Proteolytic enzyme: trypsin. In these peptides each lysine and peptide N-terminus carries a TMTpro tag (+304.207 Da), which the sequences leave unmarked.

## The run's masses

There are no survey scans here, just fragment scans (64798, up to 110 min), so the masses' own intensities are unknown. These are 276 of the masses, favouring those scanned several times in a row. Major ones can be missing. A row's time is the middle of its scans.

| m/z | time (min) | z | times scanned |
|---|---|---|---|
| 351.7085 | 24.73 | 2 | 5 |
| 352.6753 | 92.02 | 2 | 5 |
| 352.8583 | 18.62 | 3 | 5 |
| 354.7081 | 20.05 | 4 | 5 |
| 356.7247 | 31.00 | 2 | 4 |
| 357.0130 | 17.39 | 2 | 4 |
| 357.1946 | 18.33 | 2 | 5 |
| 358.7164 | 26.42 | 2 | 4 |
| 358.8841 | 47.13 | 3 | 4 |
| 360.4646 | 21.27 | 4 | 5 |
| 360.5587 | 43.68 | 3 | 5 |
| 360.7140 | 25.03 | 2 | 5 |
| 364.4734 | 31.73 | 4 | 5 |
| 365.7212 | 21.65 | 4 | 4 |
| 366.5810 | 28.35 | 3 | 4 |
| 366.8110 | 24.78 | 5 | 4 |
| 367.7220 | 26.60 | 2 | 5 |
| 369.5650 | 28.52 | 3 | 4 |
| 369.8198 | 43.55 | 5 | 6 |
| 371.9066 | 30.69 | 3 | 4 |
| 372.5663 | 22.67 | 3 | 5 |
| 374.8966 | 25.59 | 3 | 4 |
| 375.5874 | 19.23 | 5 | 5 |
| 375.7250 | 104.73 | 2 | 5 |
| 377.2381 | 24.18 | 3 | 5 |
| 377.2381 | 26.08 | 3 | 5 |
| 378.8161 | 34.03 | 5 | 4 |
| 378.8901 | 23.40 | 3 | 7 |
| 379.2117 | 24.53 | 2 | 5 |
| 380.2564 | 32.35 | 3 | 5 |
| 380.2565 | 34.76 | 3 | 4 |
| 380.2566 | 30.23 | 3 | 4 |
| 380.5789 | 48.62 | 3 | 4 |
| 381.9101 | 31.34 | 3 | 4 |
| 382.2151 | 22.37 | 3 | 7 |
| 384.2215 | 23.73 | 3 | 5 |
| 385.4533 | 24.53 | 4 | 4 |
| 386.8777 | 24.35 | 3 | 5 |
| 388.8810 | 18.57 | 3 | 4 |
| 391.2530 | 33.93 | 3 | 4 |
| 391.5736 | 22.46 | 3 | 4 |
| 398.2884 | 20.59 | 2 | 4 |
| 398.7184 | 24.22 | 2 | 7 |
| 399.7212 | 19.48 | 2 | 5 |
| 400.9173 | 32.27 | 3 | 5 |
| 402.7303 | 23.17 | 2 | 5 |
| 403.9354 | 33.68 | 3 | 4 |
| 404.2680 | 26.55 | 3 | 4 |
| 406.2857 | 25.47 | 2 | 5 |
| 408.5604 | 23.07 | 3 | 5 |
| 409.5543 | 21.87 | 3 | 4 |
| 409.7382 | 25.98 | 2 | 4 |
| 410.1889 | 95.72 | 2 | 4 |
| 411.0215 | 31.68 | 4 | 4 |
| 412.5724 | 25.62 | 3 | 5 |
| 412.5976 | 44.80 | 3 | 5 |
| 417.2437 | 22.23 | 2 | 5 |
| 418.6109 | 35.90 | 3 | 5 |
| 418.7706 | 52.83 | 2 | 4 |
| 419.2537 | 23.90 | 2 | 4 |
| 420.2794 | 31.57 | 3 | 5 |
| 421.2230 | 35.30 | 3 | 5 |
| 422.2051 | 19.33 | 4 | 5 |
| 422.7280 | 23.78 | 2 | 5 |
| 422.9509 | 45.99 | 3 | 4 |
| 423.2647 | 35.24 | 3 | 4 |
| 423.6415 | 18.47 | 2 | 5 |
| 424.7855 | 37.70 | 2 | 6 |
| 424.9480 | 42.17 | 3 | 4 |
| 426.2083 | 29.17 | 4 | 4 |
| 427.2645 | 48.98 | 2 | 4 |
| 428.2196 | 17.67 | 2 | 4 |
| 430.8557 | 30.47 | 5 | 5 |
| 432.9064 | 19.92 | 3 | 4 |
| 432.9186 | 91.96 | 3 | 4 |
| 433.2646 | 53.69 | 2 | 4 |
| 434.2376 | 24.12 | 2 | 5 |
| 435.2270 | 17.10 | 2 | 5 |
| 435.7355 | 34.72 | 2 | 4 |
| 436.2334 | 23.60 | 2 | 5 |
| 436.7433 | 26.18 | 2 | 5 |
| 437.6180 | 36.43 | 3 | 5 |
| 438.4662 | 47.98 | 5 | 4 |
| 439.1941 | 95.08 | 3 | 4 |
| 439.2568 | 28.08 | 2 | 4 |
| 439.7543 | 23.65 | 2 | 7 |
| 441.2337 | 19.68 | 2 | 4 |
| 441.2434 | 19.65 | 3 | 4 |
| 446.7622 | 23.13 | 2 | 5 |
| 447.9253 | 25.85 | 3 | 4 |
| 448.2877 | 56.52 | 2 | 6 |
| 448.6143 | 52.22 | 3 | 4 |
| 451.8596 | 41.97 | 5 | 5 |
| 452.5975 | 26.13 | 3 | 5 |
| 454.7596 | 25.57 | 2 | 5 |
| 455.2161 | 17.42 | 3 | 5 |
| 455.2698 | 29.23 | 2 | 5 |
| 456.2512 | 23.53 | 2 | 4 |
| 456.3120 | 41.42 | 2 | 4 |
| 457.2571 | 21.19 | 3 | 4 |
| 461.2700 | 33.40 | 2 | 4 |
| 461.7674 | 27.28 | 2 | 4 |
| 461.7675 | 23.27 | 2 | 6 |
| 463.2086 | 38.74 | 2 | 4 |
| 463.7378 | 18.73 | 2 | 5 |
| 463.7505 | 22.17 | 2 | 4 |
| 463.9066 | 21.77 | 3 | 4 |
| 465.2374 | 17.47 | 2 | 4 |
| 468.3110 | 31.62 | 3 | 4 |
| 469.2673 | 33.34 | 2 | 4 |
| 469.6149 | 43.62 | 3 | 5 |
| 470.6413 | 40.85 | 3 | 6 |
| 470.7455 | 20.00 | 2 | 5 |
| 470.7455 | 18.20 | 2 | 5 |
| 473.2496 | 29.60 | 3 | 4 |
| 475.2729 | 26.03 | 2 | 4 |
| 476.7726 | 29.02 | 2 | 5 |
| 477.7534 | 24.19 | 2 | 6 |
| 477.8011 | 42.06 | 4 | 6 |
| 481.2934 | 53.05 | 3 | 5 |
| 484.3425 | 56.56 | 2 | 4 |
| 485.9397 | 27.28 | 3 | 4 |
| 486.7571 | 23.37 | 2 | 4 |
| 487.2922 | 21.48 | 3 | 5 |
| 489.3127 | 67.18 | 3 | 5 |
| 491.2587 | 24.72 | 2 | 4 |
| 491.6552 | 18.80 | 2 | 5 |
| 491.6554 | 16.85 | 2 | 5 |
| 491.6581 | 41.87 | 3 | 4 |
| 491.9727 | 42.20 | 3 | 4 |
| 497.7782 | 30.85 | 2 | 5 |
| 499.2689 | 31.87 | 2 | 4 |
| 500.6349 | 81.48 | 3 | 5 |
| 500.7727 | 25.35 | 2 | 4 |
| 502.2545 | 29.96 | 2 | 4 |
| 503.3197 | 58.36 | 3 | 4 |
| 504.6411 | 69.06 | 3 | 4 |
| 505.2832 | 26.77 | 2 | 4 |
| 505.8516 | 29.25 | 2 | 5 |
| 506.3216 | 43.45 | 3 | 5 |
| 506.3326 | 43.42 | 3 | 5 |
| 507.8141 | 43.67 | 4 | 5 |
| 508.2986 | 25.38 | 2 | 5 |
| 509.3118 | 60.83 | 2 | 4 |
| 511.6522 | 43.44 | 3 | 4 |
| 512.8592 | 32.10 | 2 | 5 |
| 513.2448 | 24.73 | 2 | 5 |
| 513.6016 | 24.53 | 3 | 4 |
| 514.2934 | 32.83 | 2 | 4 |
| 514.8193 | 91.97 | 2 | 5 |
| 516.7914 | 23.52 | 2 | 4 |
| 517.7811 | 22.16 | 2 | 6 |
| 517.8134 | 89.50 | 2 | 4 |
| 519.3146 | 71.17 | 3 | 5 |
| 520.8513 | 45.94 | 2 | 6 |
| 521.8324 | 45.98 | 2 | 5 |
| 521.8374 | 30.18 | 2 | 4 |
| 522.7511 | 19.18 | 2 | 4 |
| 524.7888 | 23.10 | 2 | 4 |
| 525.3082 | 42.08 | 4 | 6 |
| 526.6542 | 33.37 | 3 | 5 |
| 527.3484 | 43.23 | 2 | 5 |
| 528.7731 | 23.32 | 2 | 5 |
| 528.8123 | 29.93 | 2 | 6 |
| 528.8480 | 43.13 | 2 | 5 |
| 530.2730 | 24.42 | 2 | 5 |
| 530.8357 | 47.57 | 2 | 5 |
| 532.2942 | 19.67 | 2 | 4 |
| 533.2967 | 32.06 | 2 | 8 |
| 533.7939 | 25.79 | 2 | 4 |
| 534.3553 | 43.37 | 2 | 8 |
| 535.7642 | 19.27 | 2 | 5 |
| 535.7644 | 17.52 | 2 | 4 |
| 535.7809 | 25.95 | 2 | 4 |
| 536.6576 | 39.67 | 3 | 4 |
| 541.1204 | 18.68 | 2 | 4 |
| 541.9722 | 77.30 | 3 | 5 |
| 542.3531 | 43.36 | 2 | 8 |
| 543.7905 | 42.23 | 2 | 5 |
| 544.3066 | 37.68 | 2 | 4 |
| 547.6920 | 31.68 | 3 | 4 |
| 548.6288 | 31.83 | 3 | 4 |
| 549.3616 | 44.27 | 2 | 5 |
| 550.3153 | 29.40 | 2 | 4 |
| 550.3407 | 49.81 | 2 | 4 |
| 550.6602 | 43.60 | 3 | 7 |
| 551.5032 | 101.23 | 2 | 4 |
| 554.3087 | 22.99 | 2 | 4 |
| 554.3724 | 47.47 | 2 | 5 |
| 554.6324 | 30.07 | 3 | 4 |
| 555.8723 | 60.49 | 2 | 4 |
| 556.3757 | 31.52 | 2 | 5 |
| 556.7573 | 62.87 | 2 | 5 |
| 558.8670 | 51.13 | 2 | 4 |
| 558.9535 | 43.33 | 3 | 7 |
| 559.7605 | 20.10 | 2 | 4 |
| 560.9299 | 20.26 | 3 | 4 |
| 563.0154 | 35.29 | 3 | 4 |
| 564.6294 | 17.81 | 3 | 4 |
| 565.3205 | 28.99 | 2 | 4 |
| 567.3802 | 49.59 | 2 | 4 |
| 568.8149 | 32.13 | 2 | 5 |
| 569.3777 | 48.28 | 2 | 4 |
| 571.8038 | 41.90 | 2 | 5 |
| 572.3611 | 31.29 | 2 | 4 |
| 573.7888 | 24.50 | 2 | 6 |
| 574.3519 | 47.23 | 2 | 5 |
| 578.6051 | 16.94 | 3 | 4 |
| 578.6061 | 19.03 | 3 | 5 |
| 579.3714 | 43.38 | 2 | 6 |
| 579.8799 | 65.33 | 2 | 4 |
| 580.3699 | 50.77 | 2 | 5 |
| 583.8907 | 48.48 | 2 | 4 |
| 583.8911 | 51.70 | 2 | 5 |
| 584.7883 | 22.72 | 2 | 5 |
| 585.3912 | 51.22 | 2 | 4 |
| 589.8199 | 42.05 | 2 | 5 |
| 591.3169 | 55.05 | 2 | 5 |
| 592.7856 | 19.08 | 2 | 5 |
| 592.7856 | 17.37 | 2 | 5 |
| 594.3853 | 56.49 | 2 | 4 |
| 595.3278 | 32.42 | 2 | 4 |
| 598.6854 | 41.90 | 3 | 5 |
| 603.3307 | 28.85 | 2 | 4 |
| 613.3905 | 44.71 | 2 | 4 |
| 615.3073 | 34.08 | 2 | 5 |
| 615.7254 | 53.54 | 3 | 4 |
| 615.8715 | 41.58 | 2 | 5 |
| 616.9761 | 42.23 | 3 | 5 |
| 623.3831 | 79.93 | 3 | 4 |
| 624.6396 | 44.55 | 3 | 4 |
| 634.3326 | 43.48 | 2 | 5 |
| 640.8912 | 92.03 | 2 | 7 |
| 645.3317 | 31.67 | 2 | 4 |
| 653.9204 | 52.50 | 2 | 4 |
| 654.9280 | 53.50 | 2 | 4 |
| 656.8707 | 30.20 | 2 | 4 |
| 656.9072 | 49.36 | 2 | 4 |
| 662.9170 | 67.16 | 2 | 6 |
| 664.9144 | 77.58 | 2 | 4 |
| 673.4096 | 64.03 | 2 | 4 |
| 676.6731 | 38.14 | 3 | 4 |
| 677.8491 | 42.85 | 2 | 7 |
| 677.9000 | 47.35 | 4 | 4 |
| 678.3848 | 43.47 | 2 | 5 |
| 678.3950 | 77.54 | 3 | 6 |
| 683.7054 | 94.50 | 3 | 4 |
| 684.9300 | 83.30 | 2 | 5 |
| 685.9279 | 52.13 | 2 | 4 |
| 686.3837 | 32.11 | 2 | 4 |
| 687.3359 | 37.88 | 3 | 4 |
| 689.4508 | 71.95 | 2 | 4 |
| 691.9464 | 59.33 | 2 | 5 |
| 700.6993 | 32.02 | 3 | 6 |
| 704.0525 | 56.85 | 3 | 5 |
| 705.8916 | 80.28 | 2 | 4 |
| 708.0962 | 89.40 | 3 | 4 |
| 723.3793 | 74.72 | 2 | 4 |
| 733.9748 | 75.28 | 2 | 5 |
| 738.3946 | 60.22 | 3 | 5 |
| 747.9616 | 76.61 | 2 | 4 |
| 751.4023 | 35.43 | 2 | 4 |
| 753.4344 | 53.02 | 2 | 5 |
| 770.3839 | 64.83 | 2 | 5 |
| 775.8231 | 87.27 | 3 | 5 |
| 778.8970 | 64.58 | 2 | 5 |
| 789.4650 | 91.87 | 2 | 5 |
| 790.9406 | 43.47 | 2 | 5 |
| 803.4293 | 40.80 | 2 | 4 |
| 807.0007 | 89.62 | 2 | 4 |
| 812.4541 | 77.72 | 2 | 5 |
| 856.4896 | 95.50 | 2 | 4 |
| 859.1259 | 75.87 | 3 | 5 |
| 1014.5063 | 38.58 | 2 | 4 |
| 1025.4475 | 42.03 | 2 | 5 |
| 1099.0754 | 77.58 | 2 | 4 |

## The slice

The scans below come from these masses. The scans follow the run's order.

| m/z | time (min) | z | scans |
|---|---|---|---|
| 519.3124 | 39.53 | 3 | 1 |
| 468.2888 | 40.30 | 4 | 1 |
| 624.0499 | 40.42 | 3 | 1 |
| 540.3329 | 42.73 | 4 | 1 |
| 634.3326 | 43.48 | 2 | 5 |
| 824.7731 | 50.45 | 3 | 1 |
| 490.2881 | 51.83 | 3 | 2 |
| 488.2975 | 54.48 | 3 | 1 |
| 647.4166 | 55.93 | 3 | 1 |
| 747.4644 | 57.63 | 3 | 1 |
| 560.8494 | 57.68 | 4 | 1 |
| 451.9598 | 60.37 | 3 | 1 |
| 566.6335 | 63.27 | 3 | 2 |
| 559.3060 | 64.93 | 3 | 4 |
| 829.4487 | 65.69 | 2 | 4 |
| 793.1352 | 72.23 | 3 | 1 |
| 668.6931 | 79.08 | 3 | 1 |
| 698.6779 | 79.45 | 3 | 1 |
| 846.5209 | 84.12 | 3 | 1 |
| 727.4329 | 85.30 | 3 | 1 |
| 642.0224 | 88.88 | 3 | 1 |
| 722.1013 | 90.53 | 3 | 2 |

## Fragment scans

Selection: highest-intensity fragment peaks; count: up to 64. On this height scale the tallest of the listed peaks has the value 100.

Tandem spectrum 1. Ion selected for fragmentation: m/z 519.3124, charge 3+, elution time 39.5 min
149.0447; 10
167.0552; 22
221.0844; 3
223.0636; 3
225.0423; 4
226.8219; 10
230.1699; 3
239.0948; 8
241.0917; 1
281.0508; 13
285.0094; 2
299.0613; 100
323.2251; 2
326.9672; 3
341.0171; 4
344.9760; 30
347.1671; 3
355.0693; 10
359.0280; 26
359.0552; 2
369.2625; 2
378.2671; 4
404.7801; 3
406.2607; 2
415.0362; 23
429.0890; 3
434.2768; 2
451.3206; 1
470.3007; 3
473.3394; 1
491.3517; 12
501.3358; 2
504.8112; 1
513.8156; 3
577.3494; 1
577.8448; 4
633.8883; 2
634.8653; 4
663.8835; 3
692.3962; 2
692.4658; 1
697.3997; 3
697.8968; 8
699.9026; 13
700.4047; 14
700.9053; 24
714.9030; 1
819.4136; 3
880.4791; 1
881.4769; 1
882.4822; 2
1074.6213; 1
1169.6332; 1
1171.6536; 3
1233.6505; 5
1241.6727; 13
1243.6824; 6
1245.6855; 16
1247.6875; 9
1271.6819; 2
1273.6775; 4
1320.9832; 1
Putative peptide: KAMSQNLR
Match confidence: 0.90
Fragment matches: b1(2+) = 369.2625, b2(2+) = 404.7801, b3(2+) = 470.3007, b4-H2O(2+) = 504.8112, b4(2+) = 513.8156, b5(2+) = 577.8448, b6(2+) = 634.8653, y7 = 819.4136

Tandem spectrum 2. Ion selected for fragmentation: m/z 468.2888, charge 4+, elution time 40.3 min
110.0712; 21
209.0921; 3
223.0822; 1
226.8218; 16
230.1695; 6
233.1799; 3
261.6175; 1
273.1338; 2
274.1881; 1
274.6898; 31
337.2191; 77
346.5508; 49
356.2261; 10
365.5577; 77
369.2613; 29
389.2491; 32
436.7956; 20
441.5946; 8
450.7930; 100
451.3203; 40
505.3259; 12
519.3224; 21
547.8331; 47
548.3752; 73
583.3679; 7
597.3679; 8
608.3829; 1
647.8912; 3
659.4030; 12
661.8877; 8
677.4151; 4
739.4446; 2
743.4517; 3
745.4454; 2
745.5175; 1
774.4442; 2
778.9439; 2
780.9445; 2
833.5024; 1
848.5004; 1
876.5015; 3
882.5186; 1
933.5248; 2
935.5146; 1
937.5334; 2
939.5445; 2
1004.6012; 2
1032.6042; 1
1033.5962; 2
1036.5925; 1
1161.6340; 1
Putative peptide: KYHGVEPK
Match confidence: 0.99
Fragment matches: imm H = 110.0712, y2(2+) = 274.6898, b3(3+) = 346.5508, b4(3+) = 365.5577, b1(2+) = 369.2613, b6(3+) = 441.5946, b2(2+) = 450.7930, y1 = 451.3203, b3(2+) = 519.3224, b4(2+) = 547.8331, y2 = 548.3752, b5(2+) = 597.3679, y3-H2O = 659.4030, b6(2+) = 661.8877, y3 = 677.4151, y5 = 833.5024

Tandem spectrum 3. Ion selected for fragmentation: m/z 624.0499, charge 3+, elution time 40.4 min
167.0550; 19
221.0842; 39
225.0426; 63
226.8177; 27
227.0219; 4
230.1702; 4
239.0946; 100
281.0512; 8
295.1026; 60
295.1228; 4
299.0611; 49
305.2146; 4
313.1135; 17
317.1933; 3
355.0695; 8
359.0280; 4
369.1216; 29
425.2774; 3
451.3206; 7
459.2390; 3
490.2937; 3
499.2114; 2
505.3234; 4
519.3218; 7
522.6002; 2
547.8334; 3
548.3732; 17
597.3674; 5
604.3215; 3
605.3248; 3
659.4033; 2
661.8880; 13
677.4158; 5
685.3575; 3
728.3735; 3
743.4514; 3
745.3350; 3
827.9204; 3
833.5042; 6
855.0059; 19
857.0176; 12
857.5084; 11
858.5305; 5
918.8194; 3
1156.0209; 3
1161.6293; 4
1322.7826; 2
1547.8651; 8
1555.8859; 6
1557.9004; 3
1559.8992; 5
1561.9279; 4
The same neutral mass as scan 2, at another charge and at about the same time. The peaks in common include scan 2's b3(2+), b4(2+), b5(2+), b6(2+), y1, y2, y3 and y5.
Putative peptide: KYHGVEPK
Match confidence: 0.90
Fragment matches: tag ion = 305.2146, y1 = 451.3206, b3(2+) = 519.3218, b4(2+) = 547.8334, y2 = 548.3732, b5(2+) = 597.3674, y3-H2O = 659.4033, b6(2+) = 661.8880, y3 = 677.4158, y5 = 833.5042, b6 = 1322.7826

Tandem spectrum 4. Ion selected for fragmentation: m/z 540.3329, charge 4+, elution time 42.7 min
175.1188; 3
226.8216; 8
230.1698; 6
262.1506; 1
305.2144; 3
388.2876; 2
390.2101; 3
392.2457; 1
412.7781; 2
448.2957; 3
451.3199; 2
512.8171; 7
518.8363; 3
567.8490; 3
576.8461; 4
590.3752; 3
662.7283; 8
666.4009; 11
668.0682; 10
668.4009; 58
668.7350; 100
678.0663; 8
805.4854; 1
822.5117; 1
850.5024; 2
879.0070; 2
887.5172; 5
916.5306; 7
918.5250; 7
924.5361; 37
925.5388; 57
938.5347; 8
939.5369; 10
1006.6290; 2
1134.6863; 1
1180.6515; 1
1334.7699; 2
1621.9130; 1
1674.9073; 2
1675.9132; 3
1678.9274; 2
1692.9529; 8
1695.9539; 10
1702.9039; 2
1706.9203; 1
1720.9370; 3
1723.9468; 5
Putative peptide: SKAEQALKQSR
Match confidence: 0.90
Fragment matches: y1 = 175.1188, y2 = 262.1506, tag ion = 305.2144, y3 = 390.2101, b1 = 392.2457, b2(2+) = 412.7781, b3(2+) = 448.2957, b4(2+) = 512.8171, y7(2+) = 567.8490, b5(2+) = 576.8461, b8(3+) = 590.3752, y4-NH3 = 805.4854, y4 = 822.5117, y6 = 1006.6290, y7 = 1134.6863, y9 = 1334.7699

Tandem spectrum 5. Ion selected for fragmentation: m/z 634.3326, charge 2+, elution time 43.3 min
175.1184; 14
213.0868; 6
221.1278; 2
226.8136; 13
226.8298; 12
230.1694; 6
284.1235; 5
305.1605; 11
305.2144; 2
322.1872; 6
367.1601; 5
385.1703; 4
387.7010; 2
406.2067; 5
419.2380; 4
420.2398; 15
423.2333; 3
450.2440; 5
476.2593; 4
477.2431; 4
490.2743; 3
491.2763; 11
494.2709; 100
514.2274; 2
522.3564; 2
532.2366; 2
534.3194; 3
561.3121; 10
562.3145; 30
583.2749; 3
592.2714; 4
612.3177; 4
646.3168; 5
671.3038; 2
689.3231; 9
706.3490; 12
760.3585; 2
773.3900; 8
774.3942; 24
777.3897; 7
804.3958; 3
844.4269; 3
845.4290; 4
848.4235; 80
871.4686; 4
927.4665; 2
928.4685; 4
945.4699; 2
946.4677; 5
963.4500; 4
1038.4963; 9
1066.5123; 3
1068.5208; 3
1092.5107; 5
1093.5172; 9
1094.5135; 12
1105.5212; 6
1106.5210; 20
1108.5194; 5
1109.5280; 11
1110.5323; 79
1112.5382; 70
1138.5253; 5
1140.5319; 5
Putative peptide: DAAPDATFR
Match confidence: 0.99
Fragment matches: y1 = 175.1184, int PD = 213.0868, int APD = 284.1235, y2-NH3 = 305.1605, tag ion = 305.2144, y2 = 322.1872, int PDAT = 385.1703, y3-NH3 = 406.2067, b1 = 420.2398, y3 = 423.2333, y4-H2O = 476.2593, y4-NH3 = 477.2431, b2 = 491.2763, y4 = 494.2709, int PDATF = 532.2366, a3 = 534.3194, b3 = 562.3145, y5-NH3 = 592.2714, y6-NH3 = 689.3231, y6 = 706.3490, y7-NH3 = 760.3585, b5 = 774.3942, y7 = 777.3897, b6 = 845.4290, y8 = 848.4235, b7-H2O = 928.4685

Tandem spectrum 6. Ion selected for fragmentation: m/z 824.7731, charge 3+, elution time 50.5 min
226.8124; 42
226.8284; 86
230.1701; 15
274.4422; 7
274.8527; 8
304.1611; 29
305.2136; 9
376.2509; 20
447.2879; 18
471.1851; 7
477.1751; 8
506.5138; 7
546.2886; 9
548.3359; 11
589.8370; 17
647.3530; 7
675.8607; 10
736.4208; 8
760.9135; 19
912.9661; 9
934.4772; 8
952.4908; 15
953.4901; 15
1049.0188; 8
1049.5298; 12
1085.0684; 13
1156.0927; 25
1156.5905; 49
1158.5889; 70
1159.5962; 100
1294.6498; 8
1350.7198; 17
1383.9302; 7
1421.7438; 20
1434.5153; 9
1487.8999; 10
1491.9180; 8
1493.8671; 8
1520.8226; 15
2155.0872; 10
Putative peptide: AATTSSEVAGDEAKIEER
Match confidence: 0.99
Fragment matches: y2 = 304.1611, tag ion = 305.2136, b1 = 376.2509, b2 = 447.2879, y4 = 546.2886, b3 = 548.3359, y7(2+) = 589.8370, y8(2+) = 647.3530, y9(2+) = 675.8607, b5 = 736.4208, y11(2+) = 760.9135, b7-H2O = 934.4772, b7 = 952.4908, b7+i = 953.4901, b16(2+) = 1085.0684, b11 = 1294.6498, y9 = 1350.7198, y10 = 1421.7438, y11 = 1520.8226

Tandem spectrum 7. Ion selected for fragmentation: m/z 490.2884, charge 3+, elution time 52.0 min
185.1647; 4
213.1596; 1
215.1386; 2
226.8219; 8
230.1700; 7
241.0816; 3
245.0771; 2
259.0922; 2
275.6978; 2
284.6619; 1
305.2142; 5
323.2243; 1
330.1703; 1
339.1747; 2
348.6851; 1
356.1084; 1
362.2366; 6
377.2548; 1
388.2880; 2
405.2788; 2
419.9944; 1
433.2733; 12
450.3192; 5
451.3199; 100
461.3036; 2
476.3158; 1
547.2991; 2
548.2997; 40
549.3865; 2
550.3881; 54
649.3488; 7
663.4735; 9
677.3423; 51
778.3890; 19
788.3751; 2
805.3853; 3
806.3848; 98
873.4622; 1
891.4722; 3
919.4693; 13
Putative peptide: GADEELVK
Match confidence: 0.99
Fragment matches: int LV-CO = 185.1647, int LV = 213.1596, int EE-H2O = 241.0816, int DE = 245.0771, int EE = 259.0922, y2(2+) = 275.6978, tag ion = 305.2142, b1 = 362.2366, a2 = 405.2788, b2 = 433.2733, y1 = 451.3199, b3 = 548.2997, y2 = 550.3881, a4 = 649.3488, y3 = 663.4735, b4 = 677.3423, a5 = 778.3890, b5-H2O = 788.3751, b5 = 806.3848, a6 = 891.4722, b6 = 919.4693

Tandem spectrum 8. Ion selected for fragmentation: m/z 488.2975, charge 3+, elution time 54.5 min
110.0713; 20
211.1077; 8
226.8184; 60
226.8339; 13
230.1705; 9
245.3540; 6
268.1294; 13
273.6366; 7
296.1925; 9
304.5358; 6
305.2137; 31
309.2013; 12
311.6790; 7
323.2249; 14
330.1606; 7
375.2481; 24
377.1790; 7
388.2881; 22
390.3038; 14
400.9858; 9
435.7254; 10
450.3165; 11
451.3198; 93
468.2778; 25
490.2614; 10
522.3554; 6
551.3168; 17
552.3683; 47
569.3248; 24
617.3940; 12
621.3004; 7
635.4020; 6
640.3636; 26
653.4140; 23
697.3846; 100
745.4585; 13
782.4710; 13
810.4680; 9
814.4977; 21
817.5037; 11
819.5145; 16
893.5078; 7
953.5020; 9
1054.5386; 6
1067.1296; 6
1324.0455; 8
Putative peptide: YTAGLTTK
Match confidence: 0.99
Fragment matches: tag ion = 305.2137, y1 = 451.3198, b1 = 468.2778, b2-H2O = 551.3168, y2 = 552.3683, b2 = 569.3248, y3-H2O = 635.4020, b3 = 640.3636, y3 = 653.4140, b4 = 697.3846, a5 = 782.4710, b5 = 810.4680, b6-H2O = 893.5078

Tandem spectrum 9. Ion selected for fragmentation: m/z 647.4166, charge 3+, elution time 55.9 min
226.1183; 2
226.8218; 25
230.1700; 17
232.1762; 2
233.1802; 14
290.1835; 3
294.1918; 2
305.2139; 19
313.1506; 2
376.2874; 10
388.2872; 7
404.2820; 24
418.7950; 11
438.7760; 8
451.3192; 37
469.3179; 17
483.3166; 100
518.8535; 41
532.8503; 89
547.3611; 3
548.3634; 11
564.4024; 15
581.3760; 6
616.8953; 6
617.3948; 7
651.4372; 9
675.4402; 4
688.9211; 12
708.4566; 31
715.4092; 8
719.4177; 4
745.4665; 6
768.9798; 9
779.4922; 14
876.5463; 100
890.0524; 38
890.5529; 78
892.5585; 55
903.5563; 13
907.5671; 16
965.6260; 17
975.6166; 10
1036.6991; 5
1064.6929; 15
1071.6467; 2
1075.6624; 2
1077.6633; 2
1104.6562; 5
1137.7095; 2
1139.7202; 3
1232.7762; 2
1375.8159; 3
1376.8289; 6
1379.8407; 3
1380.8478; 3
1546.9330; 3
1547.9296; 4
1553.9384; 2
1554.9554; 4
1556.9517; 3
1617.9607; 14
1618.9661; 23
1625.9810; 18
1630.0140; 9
Putative peptide: VKEVPAGSLK
Match confidence: 0.99
Fragment matches: int PAG = 226.1183, tag ion = 305.2139, int PAGS = 313.1506, a1 = 376.2874, b1 = 404.2820, b2(2+) = 418.7950, y6(2+) = 438.7760, y1 = 451.3192, b3(2+) = 483.3166, b4(2+) = 532.8503, y2 = 564.4024, b5(2+) = 581.3760, b6(2+) = 616.8953, b6(2+)+i = 617.3948, y3 = 651.4372, b8(2+) = 688.9211, y4 = 708.4566, b9(2+) = 745.4665, y9(2+) = 768.9798, y5 = 779.4922, y6 = 876.5463, b3 = 965.6260, y7 = 975.6166, a4 = 1036.6991, b4 = 1064.6929, y8 = 1104.6562, b6 = 1232.7762, b8 = 1376.8289

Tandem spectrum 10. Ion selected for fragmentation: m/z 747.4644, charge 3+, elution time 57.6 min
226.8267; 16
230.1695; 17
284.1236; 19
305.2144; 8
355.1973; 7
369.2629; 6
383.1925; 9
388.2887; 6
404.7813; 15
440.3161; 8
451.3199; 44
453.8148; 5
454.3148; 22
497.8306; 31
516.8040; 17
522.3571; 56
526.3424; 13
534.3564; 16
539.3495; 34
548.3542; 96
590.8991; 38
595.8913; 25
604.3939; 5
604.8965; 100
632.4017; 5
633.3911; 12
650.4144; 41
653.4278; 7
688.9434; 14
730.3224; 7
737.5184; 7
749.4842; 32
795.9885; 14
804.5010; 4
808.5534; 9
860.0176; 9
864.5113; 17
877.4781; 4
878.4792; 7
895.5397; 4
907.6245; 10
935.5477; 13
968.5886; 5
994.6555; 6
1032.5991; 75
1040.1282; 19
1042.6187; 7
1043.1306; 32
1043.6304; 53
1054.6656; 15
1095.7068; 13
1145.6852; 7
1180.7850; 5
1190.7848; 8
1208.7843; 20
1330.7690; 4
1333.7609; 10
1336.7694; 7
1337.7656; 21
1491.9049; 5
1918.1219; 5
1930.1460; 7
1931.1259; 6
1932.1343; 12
Putative peptide: KAVSTLPADVQAK
Match confidence: 0.99
Fragment matches: int PAD = 284.1236, tag ion = 305.2144, b1(2+) = 369.2629, int PADV = 383.1925, b2(2+) = 404.7813, y1 = 451.3199, b3(2+) = 454.3148, b4(2+) = 497.8306, y7(2+) = 516.8040, y2 = 522.3571, b5-H2O(2+) = 539.3495, b5(2+) = 548.3542, b6-H2O(2+) = 595.8913, b6(2+) = 604.8965, y3-H2O = 632.4017, y3-NH3 = 633.3911, y3 = 650.4144, b7(2+) = 653.4278, b8(2+) = 688.9434, b1 = 737.5184, y4 = 749.4842, b10(2+) = 795.9885, b2 = 808.5534, b11(2+) = 860.0176, y5 = 864.5113, b12(2+) = 895.5397, b3 = 907.6245, y6 = 935.5477, b4 = 994.6555, y7 = 1032.5991, b5 = 1095.7068, y8 = 1145.6852, a6 = 1180.7850, b6-H2O = 1190.7848, b6 = 1208.7843, y10 = 1333.7609, b9 = 1491.9049

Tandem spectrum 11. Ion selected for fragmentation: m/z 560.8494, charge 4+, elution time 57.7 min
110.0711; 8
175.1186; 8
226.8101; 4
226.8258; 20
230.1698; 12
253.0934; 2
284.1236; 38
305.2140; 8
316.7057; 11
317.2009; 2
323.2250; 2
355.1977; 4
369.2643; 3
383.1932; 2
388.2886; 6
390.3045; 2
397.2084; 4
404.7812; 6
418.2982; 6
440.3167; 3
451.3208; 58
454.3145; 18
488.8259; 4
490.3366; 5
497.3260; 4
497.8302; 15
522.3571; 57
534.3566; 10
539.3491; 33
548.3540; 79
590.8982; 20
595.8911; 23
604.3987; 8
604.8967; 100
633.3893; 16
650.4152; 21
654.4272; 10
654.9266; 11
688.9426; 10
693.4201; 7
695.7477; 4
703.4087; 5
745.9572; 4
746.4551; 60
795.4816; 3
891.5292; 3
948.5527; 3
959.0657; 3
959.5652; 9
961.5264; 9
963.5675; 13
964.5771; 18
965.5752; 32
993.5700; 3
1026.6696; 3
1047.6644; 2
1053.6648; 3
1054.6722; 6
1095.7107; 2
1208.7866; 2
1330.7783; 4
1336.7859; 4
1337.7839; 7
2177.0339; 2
The same neutral mass as scan 10, in a different charge state and at about the same time. Recurring here: scan 10's b5, b5(2+), b6, b6(2+), b8(2+), y1, y2 and y3.
Putative peptide: KAVSTLPADVQAK
Match confidence: 0.99
Fragment matches: int PAD = 284.1236, tag ion = 305.2140, y3-NH3(2+) = 317.2009, b1(2+) = 369.2643, int PADV = 383.1932, int LPAD = 397.2084, b2(2+) = 404.7812, y1 = 451.3208, b3(2+) = 454.3145, b4-H2O(2+) = 488.8259, b4(2+) = 497.8302, y2 = 522.3571, b5-H2O(2+) = 539.3491, b5(2+) = 548.3540, b6-H2O(2+) = 595.8911, b6(2+) = 604.8967, y3-NH3 = 633.3893, y3 = 650.4152, b8(2+) = 688.9426, b9(2+) = 746.4551, b5 = 1095.7107, b6 = 1208.7866

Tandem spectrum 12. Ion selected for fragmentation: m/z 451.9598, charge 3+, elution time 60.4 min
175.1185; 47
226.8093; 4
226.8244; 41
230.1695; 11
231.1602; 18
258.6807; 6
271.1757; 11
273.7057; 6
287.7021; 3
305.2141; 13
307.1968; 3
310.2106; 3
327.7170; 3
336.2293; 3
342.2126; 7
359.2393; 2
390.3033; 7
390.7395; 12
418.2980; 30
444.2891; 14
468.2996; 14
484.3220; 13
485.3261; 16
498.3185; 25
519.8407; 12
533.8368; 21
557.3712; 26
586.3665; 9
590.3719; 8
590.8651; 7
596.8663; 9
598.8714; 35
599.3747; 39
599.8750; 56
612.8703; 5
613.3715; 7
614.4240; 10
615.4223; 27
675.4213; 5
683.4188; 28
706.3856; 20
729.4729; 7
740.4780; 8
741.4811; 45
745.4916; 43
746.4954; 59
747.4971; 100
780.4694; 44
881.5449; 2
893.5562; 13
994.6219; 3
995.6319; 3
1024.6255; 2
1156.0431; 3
Putative peptide: RLPPLNALR
Match confidence: 0.99
Fragment matches: y1 = 175.1185, b1(2+) = 231.1602, y2-NH3 = 271.1757, b2(2+) = 287.7021, tag ion = 305.2141, b3-NH3(2+) = 327.7170, b3(2+) = 336.2293, y6(2+) = 342.2126, y3 = 359.2393, y7(2+) = 390.7395, b6(2+) = 498.3185, b7(2+) = 533.8368, b2-NH3 = 557.3712, y5 = 586.3665, y6 = 683.4188, y7 = 780.4694, y8 = 893.5562, b6 = 995.6319

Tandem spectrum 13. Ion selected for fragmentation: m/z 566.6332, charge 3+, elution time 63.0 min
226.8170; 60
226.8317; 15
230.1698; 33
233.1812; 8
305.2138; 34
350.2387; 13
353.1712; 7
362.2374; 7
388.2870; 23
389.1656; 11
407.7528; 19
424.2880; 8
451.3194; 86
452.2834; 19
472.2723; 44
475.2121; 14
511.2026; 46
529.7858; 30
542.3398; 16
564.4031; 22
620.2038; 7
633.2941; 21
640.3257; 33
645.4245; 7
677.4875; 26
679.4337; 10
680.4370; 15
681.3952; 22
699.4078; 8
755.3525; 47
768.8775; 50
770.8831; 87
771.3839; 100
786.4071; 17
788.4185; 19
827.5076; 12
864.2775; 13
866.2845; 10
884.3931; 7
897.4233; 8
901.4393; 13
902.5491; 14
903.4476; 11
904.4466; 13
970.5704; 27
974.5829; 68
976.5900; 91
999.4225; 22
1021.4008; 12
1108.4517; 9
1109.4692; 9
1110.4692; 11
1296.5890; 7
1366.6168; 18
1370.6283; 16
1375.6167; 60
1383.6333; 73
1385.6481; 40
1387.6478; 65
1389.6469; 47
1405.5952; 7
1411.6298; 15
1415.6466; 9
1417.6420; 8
Putative peptide: GYDDEDILK and a sodium ion in place of a proton (+21.982 Da), position not fixed by the fragments
Match confidence: 0.90
Fragment matches: tag ion = 305.2138, b1 = 362.2374, y4(2+) = 407.7528, y1 = 451.3194, y5(2+) = 472.2723, y6(2+) = 529.7858, y2 = 564.4031, b3 = 640.3257, y3 = 677.4875, b4 = 755.3525, b5 = 884.3931, b6 = 1021.4008

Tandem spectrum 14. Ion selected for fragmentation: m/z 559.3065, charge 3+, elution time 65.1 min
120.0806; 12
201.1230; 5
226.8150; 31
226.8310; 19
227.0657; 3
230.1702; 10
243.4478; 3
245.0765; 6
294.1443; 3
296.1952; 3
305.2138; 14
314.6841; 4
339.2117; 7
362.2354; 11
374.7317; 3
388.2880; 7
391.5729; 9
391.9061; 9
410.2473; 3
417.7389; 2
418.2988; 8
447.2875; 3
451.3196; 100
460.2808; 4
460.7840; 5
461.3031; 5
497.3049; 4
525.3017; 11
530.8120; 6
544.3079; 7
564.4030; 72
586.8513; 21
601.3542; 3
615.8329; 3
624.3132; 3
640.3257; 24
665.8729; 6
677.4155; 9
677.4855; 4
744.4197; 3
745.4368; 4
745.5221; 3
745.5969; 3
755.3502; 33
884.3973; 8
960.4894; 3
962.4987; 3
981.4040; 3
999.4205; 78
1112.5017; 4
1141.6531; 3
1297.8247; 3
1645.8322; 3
Compared with scan 13, the neutral mass is about 21.98 Da lighter. The peaks in common include scan 13's b1, b3, b4, b5, y1, y2 and y3. Shifted by that mass: scan 13's b6 to 999.4205.
Putative peptide: GYDDEDILK
Match confidence: 0.99
Fragment matches: int DE-H2O = 227.0657, int DE = 245.0765, tag ion = 305.2138, b1 = 362.2354, y1 = 451.3196, a2 = 497.3049, b2 = 525.3017, y2 = 564.4030, b3 = 640.3257, y3 = 677.4855, b4 = 755.3502, b5 = 884.3973, b6-H2O = 981.4040, b6 = 999.4205, b7 = 1112.5017

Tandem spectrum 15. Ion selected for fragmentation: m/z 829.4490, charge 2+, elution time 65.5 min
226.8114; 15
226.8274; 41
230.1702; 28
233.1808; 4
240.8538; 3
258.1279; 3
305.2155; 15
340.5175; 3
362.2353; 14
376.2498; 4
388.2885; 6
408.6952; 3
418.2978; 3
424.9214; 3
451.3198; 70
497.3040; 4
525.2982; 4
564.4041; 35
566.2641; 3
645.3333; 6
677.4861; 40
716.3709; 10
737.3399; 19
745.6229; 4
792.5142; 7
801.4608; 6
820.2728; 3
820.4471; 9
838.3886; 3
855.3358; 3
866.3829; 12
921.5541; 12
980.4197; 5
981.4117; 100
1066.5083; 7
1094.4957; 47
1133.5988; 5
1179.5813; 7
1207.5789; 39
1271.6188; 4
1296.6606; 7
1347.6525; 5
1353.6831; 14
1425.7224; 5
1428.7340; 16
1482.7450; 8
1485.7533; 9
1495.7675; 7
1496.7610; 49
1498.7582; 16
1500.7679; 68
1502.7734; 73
Putative peptide: GYD[-18.0106]DEDILK
Match confidence: 0.45
Runners-up: GYDD[-18.0106]EDILK (0.45)
Fragment matches (best match): tag ion = 305.2155, b1 = 362.2353, y1 = 451.3198, a2 = 497.3040, b2 = 525.2982, y2 = 564.4041, y3 = 677.4861, b4 = 737.3399, y4 = 792.5142, precursor-H2O(2+) = 820.4471, a5 = 838.3886, b5 = 866.3829, y5 = 921.5541, b6 = 981.4117, b7 = 1094.4957, y7 = 1133.5988, a8 = 1179.5813, b8 = 1207.5789, y8 = 1296.6606

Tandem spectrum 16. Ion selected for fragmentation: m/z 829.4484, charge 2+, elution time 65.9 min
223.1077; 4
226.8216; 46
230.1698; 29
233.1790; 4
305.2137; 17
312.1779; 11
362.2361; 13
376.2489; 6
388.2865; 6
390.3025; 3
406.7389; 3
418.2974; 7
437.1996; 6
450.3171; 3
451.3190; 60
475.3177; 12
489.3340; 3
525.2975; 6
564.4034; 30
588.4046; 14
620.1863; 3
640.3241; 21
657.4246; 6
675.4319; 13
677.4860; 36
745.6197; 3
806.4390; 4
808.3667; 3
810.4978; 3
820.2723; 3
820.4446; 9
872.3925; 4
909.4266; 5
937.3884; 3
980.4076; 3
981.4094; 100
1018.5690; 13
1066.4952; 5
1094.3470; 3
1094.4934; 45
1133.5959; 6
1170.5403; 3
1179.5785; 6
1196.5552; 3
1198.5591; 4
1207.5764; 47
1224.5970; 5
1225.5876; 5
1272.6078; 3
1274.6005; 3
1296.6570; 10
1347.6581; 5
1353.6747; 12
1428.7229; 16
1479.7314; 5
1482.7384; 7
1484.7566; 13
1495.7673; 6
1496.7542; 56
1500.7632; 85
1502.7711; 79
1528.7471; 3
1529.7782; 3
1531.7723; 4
Putative peptide: GYDD[-18.0106]EDILK
Match confidence: 0.50
Runners-up: GYDDED[-18.0106]ILK (0.30); GYDDE[-18.0106]DILK (0.10)
Fragment matches (best match): tag ion = 305.2137, b1 = 362.2361, y1 = 451.3190, b2 = 525.2975, y2 = 564.4034, b3 = 640.3241, y3 = 677.4860, precursor-H2O(2+) = 820.4446, b6 = 981.4094, y6 = 1018.5690, a7 = 1066.4952, b7 = 1094.4934, y7 = 1133.5959, a8 = 1179.5785, b8 = 1207.5764, y8 = 1296.6570

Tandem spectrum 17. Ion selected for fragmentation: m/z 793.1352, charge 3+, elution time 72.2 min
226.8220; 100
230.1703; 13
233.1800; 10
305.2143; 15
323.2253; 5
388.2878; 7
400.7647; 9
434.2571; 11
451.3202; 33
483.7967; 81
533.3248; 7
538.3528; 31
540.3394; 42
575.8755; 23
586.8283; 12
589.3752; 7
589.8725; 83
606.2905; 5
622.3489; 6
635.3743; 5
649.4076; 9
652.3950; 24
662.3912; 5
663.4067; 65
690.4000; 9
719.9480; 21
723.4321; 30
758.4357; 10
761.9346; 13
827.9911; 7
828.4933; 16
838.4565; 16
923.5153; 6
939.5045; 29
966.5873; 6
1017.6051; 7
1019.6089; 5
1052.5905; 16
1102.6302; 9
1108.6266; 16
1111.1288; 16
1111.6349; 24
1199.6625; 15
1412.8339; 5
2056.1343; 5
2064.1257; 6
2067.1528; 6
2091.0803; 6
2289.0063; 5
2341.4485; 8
Putative peptide: KNDLVFLTDANSK
Match confidence: 0.99
Fragment matches: tag ion = 305.2143, y1 = 451.3202, b3(2+) = 483.7967, y2 = 538.3528, b4(2+) = 540.3394, b5(2+) = 589.8725, y3-NH3 = 635.3743, y3 = 652.3950, b6(2+) = 663.4067, b7(2+) = 719.9480, y4 = 723.4321, b9(2+) = 827.9911, y5 = 838.4565, y6 = 939.5045, b3 = 966.5873, y7 = 1052.5905, y8 = 1199.6625

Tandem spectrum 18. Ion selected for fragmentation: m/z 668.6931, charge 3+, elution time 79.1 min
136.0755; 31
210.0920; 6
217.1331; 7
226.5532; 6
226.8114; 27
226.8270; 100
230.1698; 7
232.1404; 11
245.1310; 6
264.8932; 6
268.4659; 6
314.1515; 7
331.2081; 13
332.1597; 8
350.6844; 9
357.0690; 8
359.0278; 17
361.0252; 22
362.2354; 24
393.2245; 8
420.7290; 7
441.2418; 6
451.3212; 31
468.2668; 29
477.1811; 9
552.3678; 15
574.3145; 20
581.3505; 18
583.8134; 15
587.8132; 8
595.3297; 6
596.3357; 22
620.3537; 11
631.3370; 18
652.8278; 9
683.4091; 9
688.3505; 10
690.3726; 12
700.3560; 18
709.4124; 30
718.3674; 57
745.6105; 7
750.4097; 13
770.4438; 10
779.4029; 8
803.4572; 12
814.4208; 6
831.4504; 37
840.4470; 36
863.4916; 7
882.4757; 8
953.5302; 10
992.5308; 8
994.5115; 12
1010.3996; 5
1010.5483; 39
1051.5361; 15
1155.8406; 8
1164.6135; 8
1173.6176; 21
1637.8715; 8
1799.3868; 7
Putative peptide: GPN[+0.9840]GSLYGLMQLHVGR
Match confidence: 0.98
Fragment matches: imm Y = 136.0755, y2 = 232.1404, int LM = 245.1310, y3 = 331.2081, b1 = 362.2354, y7(2+) = 420.7290, y4 = 468.2668, b3 = 574.3145, y5 = 581.3505, b4 = 631.3370, a5 = 690.3726, b5-H2O = 700.3560, y6 = 709.4124, b5 = 718.3674, a6 = 803.4572, b6-NH3 = 814.4208, b6 = 831.4504, y7 = 840.4470, y8 = 953.5302, b7 = 994.5115, y9 = 1010.5483, b8 = 1051.5361, b9 = 1164.6135, y10 = 1173.6176

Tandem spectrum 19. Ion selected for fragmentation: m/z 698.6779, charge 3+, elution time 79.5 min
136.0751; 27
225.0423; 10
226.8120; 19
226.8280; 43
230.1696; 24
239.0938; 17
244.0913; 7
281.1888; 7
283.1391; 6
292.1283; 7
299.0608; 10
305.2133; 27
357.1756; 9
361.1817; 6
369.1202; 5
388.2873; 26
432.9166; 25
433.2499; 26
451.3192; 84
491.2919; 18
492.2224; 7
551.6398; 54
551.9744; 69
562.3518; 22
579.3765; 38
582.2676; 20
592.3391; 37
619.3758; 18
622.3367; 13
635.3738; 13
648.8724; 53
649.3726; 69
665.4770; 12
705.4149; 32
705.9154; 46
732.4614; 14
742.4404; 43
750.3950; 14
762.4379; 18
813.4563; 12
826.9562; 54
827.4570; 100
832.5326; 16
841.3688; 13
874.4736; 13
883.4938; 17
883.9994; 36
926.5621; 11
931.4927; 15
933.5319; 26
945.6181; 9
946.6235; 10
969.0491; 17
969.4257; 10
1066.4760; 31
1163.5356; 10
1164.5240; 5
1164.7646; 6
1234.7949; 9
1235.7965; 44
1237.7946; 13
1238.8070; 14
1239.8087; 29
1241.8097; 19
Putative peptide: WTPGQGPPQMFAMADR
Match confidence: 0.90
Fragment matches: tag ion = 305.2133, y3 = 361.1817, b1 = 491.2919, y4 = 492.2224, y10(2+) = 582.2676, b2 = 592.3391, y7 = 841.3688, b5 = 874.4736, b6 = 931.4927, y8 = 969.4257, y9 = 1066.4760, y10 = 1163.5356
Further peaks fit a co-eluting peptide: ESTQNKLNEIVAIYQK (4+), giving y1 = 451.3192, y2 = 579.3765, b3 = 622.3367, y3 = 742.4404, b4 = 750.3950, y5 = 926.5621

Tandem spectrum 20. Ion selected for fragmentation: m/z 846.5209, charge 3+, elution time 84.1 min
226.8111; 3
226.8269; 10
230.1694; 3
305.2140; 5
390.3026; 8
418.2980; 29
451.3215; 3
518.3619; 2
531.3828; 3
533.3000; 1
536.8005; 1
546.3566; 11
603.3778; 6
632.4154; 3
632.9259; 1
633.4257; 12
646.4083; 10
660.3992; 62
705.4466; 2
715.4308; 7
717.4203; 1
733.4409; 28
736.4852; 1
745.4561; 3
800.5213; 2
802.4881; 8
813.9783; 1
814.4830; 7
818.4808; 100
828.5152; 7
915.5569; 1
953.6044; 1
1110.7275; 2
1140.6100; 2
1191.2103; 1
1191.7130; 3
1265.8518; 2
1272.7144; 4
Putative peptide: NNVIGLLEDPKSVVK
Match confidence: 0.90
Fragment matches: tag ion = 305.2140, y1 = 451.3215, b2 = 533.3000, y6(2+) = 633.4257, y4 = 736.4852, b4 = 745.4561, b5 = 802.4881, b6 = 915.5569, y12(2+) = 953.6044, y6 = 1265.8518, b9 = 1272.7144

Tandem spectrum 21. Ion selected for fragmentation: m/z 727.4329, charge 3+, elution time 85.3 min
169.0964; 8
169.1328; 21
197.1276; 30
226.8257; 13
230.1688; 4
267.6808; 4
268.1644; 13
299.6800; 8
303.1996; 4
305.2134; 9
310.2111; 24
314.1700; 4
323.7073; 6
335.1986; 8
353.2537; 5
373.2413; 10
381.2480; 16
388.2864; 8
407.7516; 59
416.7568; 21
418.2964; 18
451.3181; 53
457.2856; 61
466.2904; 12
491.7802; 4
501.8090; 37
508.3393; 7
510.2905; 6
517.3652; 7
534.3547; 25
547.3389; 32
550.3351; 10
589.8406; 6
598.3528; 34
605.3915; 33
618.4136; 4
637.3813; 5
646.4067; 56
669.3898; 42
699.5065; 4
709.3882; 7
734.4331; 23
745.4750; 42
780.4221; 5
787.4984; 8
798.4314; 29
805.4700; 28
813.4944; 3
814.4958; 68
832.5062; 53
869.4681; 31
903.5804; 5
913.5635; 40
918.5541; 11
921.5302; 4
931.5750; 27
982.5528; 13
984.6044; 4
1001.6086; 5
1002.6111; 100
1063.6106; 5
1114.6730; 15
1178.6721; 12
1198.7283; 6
Putative peptide: IEVVSVAPVLAEAM[+15.9949]K
Match confidence: 0.99
Fragment matches: int AP = 169.0964, int PV-CO = 169.1328, int PV = 197.1276, y2-CH4SO(2+) = 267.6808, int VAP = 268.1644, y2(2+) = 299.6800, y3-CH4SO(2+) = 303.1996, tag ion = 305.2134, int PVL = 310.2111, int LAE = 314.1700, y3(2+) = 335.1986, int APVL = 381.2480, b1 = 418.2964, y1 = 451.3181, y6(2+) = 491.7802, int PVLAE = 510.2905, y2-CH4SO = 534.3547, b2 = 547.3389, y8(2+) = 589.8406, y2 = 598.3528, y3-CH4SO = 605.3915, a3 = 618.4136, b3 = 646.4067, y3 = 669.3898, y4-CH4SO = 734.4331, b4 = 745.4750, y4-H2O = 780.4221, y4 = 798.4314, y5-CH4SO = 805.4700, b5-H2O = 814.4958, b5 = 832.5062, y5 = 869.4681, a6 = 903.5804, b6-H2O = 913.5635, y6-CH4SO = 918.5541, b6 = 931.5750, y6 = 982.5528, b7-H2O = 984.6044, b7 = 1002.6111, y7-H2O = 1063.6106, y8-CH4SO = 1114.6730, y8 = 1178.6721, b9 = 1198.7283

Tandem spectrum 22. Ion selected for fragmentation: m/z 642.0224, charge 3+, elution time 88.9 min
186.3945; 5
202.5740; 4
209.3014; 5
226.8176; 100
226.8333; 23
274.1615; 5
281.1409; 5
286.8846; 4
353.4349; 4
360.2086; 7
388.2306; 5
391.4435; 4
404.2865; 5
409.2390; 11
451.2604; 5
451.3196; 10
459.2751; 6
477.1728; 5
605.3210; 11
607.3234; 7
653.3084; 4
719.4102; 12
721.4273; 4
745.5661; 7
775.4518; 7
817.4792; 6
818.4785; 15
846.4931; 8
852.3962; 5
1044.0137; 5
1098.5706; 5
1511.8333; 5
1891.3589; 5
Putative peptide: VLEEALLQASMPYR
Match confidence: 0.90
Fragment matches: b1 = 404.2865, y5 = 653.3084, b4 = 775.4518, b5 = 846.4931, y7 = 852.3962

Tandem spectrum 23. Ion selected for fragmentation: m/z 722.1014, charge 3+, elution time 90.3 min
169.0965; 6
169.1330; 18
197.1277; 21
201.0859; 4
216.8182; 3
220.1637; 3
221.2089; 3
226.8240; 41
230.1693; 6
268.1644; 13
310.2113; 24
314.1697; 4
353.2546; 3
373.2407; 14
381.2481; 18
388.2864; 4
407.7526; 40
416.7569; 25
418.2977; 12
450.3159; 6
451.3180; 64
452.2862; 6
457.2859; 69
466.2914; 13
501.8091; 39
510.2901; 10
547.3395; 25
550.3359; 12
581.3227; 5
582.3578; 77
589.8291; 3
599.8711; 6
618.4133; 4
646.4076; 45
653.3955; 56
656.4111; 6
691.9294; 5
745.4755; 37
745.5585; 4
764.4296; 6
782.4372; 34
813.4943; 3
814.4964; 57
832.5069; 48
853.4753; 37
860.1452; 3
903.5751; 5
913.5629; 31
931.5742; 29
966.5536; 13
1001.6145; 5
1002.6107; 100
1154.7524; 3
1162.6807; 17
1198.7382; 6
Relative to scan 21, this peptide measures about 15.99 Da lighter. The peaks in common include that scan's b2, b3, b4, b5, b6, b7, b9 and y1. Moved by the same mass: that scan's y2 to 582.3578, y3 to 653.3955, y4 to 782.4372, y5 to 853.4753, y6 to 966.5536.
Putative peptide: IEVVSVAPVLAEAMK
Match confidence: 0.99
Fragment matches: int AP = 169.0965, int PV-CO = 169.1330, int PV = 197.1277, int AE = 201.0859, int VAP = 268.1644, int PVL = 310.2113, int LAE = 314.1697, int APVL = 381.2481, b1 = 418.2977, y1 = 451.3180, int PVLAE = 510.2901, b2 = 547.3395, y2 = 582.3578, a3 = 618.4133, b3 = 646.4076, y3 = 653.3955, b4 = 745.4755, y4-H2O = 764.4296, y4 = 782.4372, b5-H2O = 814.4964, b5 = 832.5069, y5 = 853.4753, a6 = 903.5751, b6-H2O = 913.5629, b6 = 931.5742, y6 = 966.5536, b7 = 1002.6107, y8 = 1162.6807, b9 = 1198.7382

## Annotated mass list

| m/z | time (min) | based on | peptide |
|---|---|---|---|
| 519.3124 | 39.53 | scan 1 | KAMSQNLR |
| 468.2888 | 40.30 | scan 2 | KYHGVEPK |
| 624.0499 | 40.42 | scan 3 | KYHGVEPK |
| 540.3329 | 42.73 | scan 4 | SKAEQALKQSR |
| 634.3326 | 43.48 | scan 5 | DAAPDATFR |
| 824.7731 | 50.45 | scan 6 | AATTSSEVAGDEAKIEER |
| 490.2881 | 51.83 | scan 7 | GADEELVK |
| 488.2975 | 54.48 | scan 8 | YTAGLTTK |
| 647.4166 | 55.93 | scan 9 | VKEVPAGSLK |
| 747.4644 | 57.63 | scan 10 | KAVSTLPADVQAK |
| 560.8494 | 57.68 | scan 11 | KAVSTLPADVQAK |
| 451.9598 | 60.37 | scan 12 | RLPPLNALR |
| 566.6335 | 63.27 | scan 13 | GYDDEDILK and a sodium ion in place of a proton (+21.982 Da), position not fixed by the fragments |
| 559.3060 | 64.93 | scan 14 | GYDDEDILK |
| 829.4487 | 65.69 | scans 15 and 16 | GYDD[-18.0106]EDILK (site uncertain) |
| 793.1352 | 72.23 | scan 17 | KNDLVFLTDANSK |
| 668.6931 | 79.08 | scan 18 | GPN[+0.9840]GSLYGLMQLHVGR |
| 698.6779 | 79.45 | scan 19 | WTPGQGPPQMFAMADR |
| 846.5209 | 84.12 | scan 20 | NNVIGLLEDPKSVVK |
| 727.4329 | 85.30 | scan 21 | IEVVSVAPVLAEAM[+15.9949]K |
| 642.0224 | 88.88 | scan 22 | VLEEALLQASMPYR |
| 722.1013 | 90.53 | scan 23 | IEVVSVAPVLAEAMK |